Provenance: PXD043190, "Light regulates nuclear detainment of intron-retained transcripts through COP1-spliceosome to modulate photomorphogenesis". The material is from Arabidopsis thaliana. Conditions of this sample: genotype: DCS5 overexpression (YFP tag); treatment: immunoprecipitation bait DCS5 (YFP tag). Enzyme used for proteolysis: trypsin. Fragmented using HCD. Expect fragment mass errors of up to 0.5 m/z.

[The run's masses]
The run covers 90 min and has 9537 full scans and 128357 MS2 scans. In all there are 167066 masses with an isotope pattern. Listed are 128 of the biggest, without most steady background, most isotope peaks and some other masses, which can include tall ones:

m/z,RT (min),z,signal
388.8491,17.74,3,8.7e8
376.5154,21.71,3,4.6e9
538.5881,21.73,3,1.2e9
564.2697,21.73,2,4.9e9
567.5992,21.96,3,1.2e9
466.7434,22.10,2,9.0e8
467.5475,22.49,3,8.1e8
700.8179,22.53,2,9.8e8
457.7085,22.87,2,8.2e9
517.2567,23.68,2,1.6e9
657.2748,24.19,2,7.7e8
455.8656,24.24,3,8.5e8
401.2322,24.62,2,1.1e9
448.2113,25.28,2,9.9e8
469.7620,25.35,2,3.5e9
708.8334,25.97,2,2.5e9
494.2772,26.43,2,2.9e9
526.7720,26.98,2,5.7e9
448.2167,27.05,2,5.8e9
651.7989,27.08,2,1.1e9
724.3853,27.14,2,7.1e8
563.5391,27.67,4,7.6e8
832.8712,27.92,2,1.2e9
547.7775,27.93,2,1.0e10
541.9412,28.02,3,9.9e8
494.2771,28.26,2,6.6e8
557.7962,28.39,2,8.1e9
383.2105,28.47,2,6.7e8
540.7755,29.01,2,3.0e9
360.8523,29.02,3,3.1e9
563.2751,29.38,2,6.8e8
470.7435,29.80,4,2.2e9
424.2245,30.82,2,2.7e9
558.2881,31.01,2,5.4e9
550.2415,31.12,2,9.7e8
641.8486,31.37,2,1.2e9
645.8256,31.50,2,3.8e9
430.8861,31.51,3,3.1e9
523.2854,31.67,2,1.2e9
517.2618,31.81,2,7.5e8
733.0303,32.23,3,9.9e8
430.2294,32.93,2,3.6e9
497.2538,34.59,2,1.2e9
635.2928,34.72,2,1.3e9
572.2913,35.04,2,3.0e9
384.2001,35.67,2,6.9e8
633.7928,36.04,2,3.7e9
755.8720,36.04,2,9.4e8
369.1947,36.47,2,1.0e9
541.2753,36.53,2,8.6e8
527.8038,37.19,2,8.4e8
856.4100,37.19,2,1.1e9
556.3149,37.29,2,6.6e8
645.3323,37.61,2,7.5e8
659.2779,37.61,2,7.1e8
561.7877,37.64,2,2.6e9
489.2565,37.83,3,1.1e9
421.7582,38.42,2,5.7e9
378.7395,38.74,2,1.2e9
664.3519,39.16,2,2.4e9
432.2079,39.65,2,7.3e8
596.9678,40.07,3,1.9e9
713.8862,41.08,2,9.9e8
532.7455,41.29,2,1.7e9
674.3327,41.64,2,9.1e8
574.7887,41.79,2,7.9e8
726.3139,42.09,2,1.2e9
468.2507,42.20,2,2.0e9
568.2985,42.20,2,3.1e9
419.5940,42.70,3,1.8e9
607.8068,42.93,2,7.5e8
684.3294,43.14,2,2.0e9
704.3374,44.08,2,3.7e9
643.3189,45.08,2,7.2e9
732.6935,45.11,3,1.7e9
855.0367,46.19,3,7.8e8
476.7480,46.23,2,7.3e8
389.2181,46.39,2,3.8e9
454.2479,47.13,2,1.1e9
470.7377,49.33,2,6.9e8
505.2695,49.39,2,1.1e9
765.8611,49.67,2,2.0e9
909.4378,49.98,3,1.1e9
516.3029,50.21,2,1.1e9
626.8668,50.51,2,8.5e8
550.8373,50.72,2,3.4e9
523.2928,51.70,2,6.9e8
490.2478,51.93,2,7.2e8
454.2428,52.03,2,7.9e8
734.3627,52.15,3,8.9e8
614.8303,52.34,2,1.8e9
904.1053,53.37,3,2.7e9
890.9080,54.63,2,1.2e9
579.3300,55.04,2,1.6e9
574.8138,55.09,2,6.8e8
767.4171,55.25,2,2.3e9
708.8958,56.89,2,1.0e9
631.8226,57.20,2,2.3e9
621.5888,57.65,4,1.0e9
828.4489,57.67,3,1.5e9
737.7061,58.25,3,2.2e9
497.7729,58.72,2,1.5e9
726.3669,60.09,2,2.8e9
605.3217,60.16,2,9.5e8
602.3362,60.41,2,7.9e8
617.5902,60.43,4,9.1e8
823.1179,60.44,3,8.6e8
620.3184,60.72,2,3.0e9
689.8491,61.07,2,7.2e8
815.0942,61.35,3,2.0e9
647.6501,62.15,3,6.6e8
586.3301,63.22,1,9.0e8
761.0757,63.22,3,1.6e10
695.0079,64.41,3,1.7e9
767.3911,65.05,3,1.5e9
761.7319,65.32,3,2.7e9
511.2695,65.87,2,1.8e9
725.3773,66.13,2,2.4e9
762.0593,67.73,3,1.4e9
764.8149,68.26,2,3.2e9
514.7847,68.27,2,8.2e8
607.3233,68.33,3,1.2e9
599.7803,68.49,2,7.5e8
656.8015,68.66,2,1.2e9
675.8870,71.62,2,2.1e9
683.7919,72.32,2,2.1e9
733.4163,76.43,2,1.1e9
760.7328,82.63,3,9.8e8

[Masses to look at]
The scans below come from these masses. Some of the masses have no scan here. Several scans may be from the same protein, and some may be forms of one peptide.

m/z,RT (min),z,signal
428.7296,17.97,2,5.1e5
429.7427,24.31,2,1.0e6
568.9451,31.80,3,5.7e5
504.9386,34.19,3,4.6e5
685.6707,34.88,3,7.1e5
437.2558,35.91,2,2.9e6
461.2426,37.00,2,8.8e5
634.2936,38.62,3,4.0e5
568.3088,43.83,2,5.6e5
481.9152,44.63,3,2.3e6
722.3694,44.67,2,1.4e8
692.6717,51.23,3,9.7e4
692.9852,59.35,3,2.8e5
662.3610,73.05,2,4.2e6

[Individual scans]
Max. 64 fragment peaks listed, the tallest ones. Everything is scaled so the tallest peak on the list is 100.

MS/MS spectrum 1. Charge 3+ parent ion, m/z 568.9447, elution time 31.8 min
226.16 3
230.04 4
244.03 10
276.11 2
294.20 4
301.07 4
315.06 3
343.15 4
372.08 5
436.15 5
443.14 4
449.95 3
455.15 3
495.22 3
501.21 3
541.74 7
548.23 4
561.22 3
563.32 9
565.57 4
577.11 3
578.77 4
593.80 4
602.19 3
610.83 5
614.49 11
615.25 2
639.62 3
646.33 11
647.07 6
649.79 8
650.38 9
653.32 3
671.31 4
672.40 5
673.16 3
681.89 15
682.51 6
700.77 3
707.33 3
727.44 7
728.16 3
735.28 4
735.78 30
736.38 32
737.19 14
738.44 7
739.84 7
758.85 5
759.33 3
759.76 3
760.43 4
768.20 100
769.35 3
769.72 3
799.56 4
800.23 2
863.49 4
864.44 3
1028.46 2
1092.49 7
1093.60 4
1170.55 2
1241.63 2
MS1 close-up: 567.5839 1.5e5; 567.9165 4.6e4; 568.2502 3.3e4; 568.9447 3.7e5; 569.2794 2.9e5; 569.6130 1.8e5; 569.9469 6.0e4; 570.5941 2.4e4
Candidate: GIGDAAQNDKGLEAAM(+15.99)K
Certainty: firm
From: Large ribosomal subunit protein uL5c (RPL5, O04603)
Labelled peaks:
- 294.20: y2
- 343.15: b4
- 436.15: y4
- 548.23: y5-NH3
- 563.32: precursor-H2O³⁺
- 610.83: y11²⁺
- 646.33: y12²⁺
- 681.89: y13²⁺
- 727.44: b8
- 735.28: y7
- 768.20: y15²⁺
- 863.49: y8
- 1092.49: y10
- 1093.60: y10 iso1

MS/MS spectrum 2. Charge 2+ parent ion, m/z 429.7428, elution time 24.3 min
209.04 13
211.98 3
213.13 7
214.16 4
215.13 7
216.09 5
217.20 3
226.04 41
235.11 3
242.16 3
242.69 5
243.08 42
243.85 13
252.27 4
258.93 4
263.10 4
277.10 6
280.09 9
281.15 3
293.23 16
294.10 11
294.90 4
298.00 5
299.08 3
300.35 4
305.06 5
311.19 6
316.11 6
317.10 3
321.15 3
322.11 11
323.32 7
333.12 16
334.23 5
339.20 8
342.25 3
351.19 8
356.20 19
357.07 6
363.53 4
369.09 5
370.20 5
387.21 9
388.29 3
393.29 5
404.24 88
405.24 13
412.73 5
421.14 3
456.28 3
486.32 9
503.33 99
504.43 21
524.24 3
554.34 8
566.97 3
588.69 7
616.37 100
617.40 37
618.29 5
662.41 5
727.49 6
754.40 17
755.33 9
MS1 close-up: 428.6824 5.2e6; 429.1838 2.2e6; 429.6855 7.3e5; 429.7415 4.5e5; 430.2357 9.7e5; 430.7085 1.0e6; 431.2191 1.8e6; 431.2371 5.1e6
Candidate: NQLVAGTR
Certainty: firm
From: AT4g38690/F20M13_250 (F20M13.250, Q9SZP6)
Labelled peaks:
- 215.13: a2
- 226.04: b2-NH3
- 243.08: b2
- 316.11: y3-NH3
- 333.12: y3
- 339.20: b3-NH3
- 356.20: b3
- 357.07: b3 iso1
- 387.21: y4-NH3
- 404.24: y4
- 405.24: y4 iso1
- 486.32: y5-NH3
- 503.33: y5
- 504.43: y5 iso1
- 616.37: y6
- 617.40: y6 iso1

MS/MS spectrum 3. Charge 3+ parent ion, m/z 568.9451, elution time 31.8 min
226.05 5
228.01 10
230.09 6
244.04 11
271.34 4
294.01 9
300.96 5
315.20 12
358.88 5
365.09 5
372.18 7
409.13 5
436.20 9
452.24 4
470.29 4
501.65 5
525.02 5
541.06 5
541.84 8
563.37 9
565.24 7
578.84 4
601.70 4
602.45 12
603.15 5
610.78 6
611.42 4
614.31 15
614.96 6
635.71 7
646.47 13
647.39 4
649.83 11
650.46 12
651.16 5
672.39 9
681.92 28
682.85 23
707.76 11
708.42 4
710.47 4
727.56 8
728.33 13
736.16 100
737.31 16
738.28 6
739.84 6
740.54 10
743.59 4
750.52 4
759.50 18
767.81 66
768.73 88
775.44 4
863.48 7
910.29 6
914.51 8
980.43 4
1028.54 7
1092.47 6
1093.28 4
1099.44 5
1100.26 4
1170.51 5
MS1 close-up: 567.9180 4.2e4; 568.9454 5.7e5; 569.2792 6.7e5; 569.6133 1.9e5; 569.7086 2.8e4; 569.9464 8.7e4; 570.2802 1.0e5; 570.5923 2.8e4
Same precursor as scan 1 and at about the same time. The peaks in common include scan 1's y2, y4, y8, y10, y11²⁺, y12²⁺, y13²⁺ and y15²⁺.
Candidate: GIGDAAQNDKGLEAAM(+15.99)K
Certainty: firm
From: Large ribosomal subunit protein uL5c (RPL5, O04603)
Labelled peaks:
- 228.01: b3
- 294.01: y2
- 315.20: a4
- 365.09: y3
- 436.20: y4
- 565.24: y5
- 610.78: y11²⁺
- 646.47: y12²⁺
- 681.92: y13²⁺
- 767.81: y15²⁺
- 863.48: y8
- 1092.47: y10
- 1093.28: y10 iso1

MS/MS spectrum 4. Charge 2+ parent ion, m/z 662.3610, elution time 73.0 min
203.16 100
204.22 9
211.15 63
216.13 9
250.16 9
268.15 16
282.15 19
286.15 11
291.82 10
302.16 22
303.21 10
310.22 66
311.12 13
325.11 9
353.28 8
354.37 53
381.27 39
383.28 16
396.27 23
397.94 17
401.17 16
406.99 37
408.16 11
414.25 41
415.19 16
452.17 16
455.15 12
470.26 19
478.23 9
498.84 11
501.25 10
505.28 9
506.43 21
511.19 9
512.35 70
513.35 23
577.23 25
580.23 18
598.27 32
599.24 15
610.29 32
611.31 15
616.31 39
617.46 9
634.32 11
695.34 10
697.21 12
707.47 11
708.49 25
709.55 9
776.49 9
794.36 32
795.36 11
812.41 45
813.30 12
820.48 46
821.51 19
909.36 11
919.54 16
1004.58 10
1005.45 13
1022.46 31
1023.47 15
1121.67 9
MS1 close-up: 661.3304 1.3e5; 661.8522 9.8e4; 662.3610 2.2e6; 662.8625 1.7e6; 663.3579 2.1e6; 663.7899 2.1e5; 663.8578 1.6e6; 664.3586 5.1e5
Candidate: DSPTSQPVPIVAL
Certainty: firm
From: Polyadenylate-binding protein 8 (PAB8, Q9FXA2)
Labelled peaks:
- 203.16: y2
- 282.15: b3-H2O
- 302.16: y3
- 401.17: b4
- 470.26: b5-H2O
- 512.35: y5
- 513.35: y5 iso1
- 598.27: b6-H2O
- 616.31: b6
- 617.46: b6 iso1
- 695.34: b7-H2O
- 708.49: y7
- 709.55: y7 iso1
- 794.36: b8-H2O
- 812.41: b8
- 813.30: b8 iso1
- 909.36: b9
- 1004.58: b10-H2O
- 1005.45: b10-NH3
- 1022.46: b10
- 1023.47: b10 iso1
- 1121.67: y11

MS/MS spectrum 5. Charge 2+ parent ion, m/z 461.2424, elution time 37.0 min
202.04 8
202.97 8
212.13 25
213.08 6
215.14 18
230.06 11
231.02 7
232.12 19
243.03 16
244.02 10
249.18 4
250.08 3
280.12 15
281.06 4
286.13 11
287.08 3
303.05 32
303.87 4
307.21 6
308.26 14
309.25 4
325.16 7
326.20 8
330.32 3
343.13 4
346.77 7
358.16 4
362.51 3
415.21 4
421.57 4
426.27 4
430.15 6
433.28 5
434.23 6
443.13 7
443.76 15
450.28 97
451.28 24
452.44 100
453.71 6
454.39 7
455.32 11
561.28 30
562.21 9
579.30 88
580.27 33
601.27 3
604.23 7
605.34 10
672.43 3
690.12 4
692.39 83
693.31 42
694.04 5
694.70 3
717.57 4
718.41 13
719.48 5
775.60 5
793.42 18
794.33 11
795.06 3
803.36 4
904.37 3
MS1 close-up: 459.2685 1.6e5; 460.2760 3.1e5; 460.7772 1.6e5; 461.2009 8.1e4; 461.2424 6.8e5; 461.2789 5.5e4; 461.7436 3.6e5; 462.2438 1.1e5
Candidate: QTLEFAGR
Certainty: firm
From: ABC transporter G family member 32 (ABCG32, O81016)
Labelled peaks:
- 202.04: a2
- 212.13: b2-H2O
- 215.14: y2-NH3
- 230.06: b2
- 232.12: y2
- 286.13: y3-NH3
- 303.05: y3
- 325.16: b3-H2O
- 326.20: b3-NH3
- 343.13: b3
- 346.77: y6²⁺
- 433.28: y4-NH3
- 450.28: y4
- 451.28: y4 iso1
- 452.44: precursor-H2O²⁺
- 561.28: y5-H2O
- 579.30: y5
- 580.27: y5 iso1
- 601.27: b5-H2O
- 672.43: b6-H2O
- 692.39: y6
- 693.31: y6 iso1
- 793.42: y7
- 794.33: y7 iso1

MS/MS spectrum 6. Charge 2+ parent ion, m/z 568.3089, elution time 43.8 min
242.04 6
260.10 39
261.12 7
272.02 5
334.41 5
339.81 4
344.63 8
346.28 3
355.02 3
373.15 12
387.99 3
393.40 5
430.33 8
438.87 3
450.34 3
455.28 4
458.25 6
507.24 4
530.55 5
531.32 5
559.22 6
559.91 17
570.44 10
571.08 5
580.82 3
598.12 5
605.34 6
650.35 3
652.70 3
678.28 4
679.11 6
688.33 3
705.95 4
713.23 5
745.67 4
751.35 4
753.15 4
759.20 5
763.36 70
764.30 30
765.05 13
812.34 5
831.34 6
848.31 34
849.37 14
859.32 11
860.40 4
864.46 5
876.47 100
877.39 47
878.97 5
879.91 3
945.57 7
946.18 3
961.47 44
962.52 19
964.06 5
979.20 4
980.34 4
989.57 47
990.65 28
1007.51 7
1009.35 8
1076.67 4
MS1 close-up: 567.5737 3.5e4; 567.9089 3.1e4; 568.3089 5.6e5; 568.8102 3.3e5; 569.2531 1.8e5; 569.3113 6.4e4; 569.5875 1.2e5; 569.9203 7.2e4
Candidate: RDGEFTGLLK
Certainty: firm
From: MD-2-related lipid-recognition protein 3 (ML3, Q9FF98)
Labelled peaks:
- 260.10: y2
- 373.15: y3 or b7-H2O²⁺
- 430.33: y4
- 458.25: b4
- 531.32: y5
- 605.34: b5
- 688.33: b6-H2O
- 763.36: b7
- 764.30: b7 iso1
- 859.32: b8-NH3
- 860.40: b8-NH3 iso1
- 864.46: y8
- 876.47: b8
- 877.39: b8 iso1
- 989.57: b9
- 990.65: b9 iso1

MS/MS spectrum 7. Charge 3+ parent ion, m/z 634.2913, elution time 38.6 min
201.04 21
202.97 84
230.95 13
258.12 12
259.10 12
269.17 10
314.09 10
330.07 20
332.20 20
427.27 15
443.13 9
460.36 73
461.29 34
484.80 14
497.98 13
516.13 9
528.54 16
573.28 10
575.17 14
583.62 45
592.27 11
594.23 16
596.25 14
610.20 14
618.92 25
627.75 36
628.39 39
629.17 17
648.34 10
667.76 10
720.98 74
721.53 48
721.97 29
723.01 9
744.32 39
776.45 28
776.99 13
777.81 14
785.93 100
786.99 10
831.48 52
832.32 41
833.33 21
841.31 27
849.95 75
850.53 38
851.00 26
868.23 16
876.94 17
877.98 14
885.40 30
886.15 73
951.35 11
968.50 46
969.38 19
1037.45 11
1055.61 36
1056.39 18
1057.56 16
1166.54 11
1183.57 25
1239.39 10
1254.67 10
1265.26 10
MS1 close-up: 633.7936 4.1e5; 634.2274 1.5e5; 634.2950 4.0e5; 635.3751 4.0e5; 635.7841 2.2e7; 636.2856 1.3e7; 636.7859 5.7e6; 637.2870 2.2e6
Candidate: MAEEWAQSHSGNLPSTR
Certainty: firm
From: NEDD8-activating enzyme E1 regulatory subunit AXR1 (AXR1, P42744)
Labelled peaks:
- 202.97: b2
- 258.12: y2-H2O
- 314.09: b3-H2O
- 332.20: b3
- 443.13: b4-H2O or y4-NH3
- 460.36: y4
- 484.80: y9²⁺
- 528.54: y10²⁺
- 573.28: y5
- 592.27: y11²⁺
- 627.75: y12²⁺
- 720.98: y13²⁺
- 744.32: y7
- 831.48: y8
- 849.95: y15²⁺
- 885.40: y16²⁺
- 968.50: y9
- 969.38: y9 iso1
- 1055.61: y10
- 1183.57: y11
- 1254.67: y12

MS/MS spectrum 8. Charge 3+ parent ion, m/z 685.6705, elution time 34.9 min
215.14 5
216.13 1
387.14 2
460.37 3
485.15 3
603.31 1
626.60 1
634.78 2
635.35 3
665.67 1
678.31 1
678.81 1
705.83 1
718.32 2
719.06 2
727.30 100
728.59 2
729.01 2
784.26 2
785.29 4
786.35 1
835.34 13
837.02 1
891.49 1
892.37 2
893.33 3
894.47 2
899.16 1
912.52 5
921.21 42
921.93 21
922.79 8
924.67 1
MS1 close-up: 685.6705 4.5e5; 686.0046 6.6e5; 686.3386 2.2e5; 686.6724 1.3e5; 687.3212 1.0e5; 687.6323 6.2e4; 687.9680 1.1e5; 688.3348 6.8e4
Candidate: TLGDTDPSPTERPVESPTR
Certainty: firm
From: Partial AB-hydrolase lipase domain-containing protein (At1g73920, A0A654ENQ6)
Labelled peaks:
- 215.14: b2
- 460.37: y4
- 634.78: y11²⁺
- 727.30: y13²⁺
- 785.29: y7
- 786.35: y7 iso1
- 835.34: y15²⁺
- 921.21: y17²⁺

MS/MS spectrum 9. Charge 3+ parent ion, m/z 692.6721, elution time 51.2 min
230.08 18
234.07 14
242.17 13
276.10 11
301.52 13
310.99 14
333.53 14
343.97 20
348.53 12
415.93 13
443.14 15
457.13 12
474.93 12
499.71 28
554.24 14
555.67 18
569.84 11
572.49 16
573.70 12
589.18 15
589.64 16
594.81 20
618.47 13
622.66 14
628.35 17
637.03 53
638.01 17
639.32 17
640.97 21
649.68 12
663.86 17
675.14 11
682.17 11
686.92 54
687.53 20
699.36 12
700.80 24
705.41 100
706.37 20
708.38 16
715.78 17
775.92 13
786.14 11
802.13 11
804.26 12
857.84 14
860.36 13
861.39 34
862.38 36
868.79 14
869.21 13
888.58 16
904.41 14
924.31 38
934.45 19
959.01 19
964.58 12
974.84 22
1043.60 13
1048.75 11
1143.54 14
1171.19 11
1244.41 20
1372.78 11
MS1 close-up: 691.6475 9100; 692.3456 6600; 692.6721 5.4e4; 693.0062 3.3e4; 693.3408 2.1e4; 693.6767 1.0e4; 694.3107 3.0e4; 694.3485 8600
Candidate: KTAGIDDDDFHGVPVFQSK
Certainty: firm
From: Protein TIC 22-like, chloroplastic (TIC22L, F4J469)
Labelled peaks:
- 230.08: b2
- 234.07: y2
- 499.71: y9²⁺
- 637.03: b12²⁺
- 705.41: y6
- 706.37: y6 iso1
- 804.26: y7
- 857.84: b16²⁺
- 860.36: y15²⁺
- 861.39: y8
- 888.58: y16²⁺
- 924.31: y17²⁺
- 974.84: y18²⁺

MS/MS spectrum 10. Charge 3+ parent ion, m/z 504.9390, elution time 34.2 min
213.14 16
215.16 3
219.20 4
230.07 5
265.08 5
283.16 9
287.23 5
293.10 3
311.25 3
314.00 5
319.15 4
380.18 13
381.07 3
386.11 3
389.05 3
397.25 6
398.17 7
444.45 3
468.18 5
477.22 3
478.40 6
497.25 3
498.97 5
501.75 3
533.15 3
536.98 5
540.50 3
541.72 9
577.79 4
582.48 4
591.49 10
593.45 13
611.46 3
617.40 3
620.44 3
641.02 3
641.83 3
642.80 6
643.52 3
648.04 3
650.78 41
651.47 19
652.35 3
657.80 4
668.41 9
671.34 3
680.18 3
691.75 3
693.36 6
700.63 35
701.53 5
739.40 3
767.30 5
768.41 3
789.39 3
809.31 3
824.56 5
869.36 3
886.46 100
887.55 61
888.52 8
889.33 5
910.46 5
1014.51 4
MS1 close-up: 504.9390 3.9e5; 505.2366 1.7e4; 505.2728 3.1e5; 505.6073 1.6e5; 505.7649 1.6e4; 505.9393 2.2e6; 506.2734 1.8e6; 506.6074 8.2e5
Candidate: LVDNGKPGDRIEVT
Certainty: firm
From: DNA replication licensing factor MCM4 (MCM4, Q0WVF5)
Labelled peaks:
- 213.14: b2
- 219.20: y2
- 593.45: y11²⁺
- 617.40: y5
- 648.04: b12²⁺
- 650.78: y12²⁺
- 700.63: y13²⁺
- 789.39: y7
- 886.46: y8
- 887.55: y8 iso1
- 1014.51: y9

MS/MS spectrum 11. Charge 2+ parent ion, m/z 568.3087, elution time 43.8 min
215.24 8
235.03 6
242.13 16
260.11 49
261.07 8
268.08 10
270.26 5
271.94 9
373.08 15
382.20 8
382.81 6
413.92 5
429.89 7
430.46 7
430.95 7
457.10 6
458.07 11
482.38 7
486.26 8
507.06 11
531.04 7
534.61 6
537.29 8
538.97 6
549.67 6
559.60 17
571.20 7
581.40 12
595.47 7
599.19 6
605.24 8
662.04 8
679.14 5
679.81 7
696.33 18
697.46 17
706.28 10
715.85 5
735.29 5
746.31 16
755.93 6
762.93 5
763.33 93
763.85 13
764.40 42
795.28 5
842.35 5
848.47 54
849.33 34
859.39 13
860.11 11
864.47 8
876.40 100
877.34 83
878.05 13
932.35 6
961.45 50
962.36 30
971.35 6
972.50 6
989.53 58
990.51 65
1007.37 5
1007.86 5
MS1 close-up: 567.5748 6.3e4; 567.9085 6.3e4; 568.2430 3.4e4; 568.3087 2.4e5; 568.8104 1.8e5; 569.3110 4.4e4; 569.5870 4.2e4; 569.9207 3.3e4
Same precursor as scan 6 and at about the same time. The peaks in common include scan 6's b4, b5, b7, b8, b9, y2 and y8.
Candidate: RDGEFTGLLK
Certainty: firm
From: MD-2-related lipid-recognition protein 3 (ML3, Q9FF98)
Labelled peaks:
- 242.13: y2-H2O
- 260.11: y2
- 382.20: b7²⁺
- 458.07: b4
- 559.60: precursor-H2O²⁺
- 605.24: b5
- 706.28: b6
- 735.29: a7
- 746.31: b7-NH3
- 763.33: b7
- 859.39: b8-NH3
- 864.47: y8
- 876.40: b8
- 989.53: b9

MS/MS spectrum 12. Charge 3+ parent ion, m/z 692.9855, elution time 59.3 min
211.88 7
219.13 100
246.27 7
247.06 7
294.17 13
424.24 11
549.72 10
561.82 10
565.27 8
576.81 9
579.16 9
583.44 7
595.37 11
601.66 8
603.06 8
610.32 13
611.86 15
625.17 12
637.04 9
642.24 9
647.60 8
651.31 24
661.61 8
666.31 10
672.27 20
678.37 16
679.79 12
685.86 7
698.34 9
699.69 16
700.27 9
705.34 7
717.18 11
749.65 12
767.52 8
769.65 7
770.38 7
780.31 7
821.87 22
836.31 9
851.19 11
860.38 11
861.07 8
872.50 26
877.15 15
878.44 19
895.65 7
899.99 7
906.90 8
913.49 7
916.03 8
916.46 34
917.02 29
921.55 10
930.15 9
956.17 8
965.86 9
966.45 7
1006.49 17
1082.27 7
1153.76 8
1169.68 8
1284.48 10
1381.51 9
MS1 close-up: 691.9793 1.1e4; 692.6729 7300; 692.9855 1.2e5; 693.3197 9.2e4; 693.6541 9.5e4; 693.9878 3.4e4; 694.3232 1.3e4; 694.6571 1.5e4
Candidate: M(+15.99)VSTDEDNYKEAIEAAFK
Certainty: firm
From: NEDD8-activating enzyme E1 regulatory subunit AXR1 (AXR1, P42744)
Labelled peaks:
- 219.13: a2
- 294.17: y2
- 565.27: y5
- 642.24: y11²⁺
- 678.37: y6
- 700.27: b12²⁺ or y12²⁺
- 860.38: y8-H2O
- 872.50: y15²⁺
- 878.44: y8
- 906.90: y16-H2O²⁺
- 916.03: y16²⁺
- 965.86: b17²⁺ or y17²⁺
- 1006.49: y9
- 1169.68: y10
- 1381.51: b12-H2O

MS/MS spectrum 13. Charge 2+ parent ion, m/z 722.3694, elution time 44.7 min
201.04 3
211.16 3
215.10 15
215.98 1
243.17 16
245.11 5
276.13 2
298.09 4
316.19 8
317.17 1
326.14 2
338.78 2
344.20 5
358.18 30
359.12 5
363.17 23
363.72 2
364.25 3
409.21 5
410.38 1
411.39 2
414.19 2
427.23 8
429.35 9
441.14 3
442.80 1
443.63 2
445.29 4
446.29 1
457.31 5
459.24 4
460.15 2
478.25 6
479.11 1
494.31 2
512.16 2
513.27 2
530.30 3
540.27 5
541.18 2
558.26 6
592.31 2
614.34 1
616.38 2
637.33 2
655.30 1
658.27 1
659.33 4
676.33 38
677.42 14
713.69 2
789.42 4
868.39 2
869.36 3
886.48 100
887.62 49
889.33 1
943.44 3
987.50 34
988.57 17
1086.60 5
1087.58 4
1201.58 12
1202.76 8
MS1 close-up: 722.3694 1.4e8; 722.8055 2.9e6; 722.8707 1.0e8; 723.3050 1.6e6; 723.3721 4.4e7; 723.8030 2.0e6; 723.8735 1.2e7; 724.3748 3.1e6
Candidate: IEDVTPIPTDSTR
Certainty: firm
From: Small ribosomal subunit protein uS11z (RPS14A, Q9SIH0) (or a close relative)
Labelled peaks:
- 215.10: a2
- 243.17: b2
- 338.78: y6²⁺
- 358.18: b3
- 359.12: b3 iso1
- 363.17: y3
- 429.35: a4
- 457.31: b4
- 478.25: y4
- 479.11: y4 iso1
- 494.31: y9²⁺
- 530.30: a5
- 540.27: b5-H2O
- 541.18: b5-H2O iso1
- 558.26: b5
- 637.33: b6-H2O
- 655.30: b6
- 659.33: y6-NH3
- 676.33: y6
- 677.42: y6 iso1
- 789.42: y7
- 869.36: y8-NH3
- 886.48: y8
- 887.62: y8 iso1
- 987.50: y9
- 988.57: y9 iso1
- 1086.60: y10
- 1087.58: y10 iso1
- 1201.58: y11
- 1202.76: y11 iso1

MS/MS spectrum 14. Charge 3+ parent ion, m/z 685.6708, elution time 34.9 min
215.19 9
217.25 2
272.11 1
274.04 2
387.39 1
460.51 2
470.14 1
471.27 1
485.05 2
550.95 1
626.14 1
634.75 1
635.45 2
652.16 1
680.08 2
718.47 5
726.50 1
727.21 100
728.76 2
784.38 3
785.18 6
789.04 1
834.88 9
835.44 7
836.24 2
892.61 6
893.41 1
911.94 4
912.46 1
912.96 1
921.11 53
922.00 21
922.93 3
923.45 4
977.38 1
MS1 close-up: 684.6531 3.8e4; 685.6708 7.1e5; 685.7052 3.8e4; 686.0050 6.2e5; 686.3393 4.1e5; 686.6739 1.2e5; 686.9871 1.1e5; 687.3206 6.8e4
Same precursor as scan 8 and at about the same time. Recurring here: scan 8's b2, y13²⁺, y15²⁺ and y17²⁺.
Candidate: TLGDTDPSPTERPVESPTR
Certainty: firm
From: Partial AB-hydrolase lipase domain-containing protein (At1g73920, A0A654ENQ6)
Labelled peaks:
- 215.19: b2
- 680.08: precursor-H2O³⁺
- 727.21: y13²⁺
- 784.38: y14²⁺
- 834.88: y15²⁺
- 892.61: y16²⁺
- 911.94: y17-H2O²⁺
- 921.11: y17²⁺

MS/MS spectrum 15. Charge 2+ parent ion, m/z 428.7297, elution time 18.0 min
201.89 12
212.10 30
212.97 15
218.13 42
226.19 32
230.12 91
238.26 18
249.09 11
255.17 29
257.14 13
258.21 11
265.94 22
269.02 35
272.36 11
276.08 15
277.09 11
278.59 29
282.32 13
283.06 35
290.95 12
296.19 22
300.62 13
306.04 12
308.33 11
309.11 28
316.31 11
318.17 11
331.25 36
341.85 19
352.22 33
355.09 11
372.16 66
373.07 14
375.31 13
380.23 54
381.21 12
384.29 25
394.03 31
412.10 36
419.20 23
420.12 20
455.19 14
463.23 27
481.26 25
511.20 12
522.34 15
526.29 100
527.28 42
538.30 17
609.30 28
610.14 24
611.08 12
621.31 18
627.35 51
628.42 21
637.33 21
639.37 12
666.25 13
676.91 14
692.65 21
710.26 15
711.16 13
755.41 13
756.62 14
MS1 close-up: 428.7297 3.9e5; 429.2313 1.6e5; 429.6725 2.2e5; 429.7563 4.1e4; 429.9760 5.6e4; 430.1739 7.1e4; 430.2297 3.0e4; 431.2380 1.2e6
Candidate: TKTPGPGAQ
Certainty: firm
From: Small ribosomal subunit protein uS11z (RPS14A, Q9SIH0) (or a close relative)
Labelled peaks:
- 212.10: b2-H2O
- 218.13: y2
- 230.12: b2
- 257.14: y3-H2O
- 331.25: b3
- 372.16: y4
- 373.07: y4 iso1
- 526.29: y6
- 527.28: y6 iso1
- 609.30: y7-H2O
- 621.31: b7-H2O
- 627.35: y7
- 628.42: y7 iso1
- 639.37: b7
- 755.41: y8

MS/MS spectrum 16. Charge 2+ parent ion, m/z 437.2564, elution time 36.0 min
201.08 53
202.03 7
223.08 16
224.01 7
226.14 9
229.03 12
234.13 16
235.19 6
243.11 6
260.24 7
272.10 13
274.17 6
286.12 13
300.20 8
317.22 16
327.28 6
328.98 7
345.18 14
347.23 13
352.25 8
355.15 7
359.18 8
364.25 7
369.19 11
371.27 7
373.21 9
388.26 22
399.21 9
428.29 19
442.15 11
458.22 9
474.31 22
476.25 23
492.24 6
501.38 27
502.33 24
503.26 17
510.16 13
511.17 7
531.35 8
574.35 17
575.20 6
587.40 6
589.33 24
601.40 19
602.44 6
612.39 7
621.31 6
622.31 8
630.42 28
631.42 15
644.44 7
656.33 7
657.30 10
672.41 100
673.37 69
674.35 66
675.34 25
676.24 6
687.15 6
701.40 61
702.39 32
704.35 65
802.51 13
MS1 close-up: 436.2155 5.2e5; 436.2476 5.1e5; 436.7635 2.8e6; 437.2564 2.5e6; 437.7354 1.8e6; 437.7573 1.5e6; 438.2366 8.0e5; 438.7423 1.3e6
Candidate: no reliable match

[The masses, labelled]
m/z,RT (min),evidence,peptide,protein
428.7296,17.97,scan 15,TKTPGPGAQ,RPS14A (or a close relative)
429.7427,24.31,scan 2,NQLVAGTR,F20M13.250
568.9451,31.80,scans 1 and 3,GIGDAAQNDKGLEAAM(+15.99)K,RPL5
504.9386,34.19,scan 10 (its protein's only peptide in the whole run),LVDNGKPGDRIEVT,MCM4 (rests on one peptide)
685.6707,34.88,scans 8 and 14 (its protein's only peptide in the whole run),TLGDTDPSPTERPVESPTR,Partial AB-hydrolase lipase domain-containing protein (A0A654ENQ6) (rests on one peptide)
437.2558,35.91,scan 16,unlabelled,-
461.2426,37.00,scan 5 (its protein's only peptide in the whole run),QTLEFAGR,ABCG32 (rests on one peptide)
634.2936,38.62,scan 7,MAEEWAQSHSGNLPSTR,AXR1
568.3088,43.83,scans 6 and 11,RDGEFTGLLK,ML3
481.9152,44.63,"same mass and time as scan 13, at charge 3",IEDVTPIPTDSTR,RPS14A (or a close relative)
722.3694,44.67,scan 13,IEDVTPIPTDSTR,RPS14A (or a close relative)
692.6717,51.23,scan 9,KTAGIDDDDFHGVPVFQSK,TIC22L
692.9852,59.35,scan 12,M(+15.99)VSTDEDNYKEAIEAAFK,AXR1
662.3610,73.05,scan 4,DSPTSQPVPIVAL,PAB8

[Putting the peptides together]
- Scans 7 and 12: 2 peptides of NEDD8-activating enzyme E1 regulatory subunit AXR1 (AXR1, P42744). These scans cover residues 233-249 and 263-280 of its 540 residues.
- Scans 13 and 15: 2 peptides of Small ribosomal subunit protein uS11z (RPS14A, Q9SIH0). These scans cover residues 104-112 and 128-140 of its 150 residues. Each could also come from a close relative.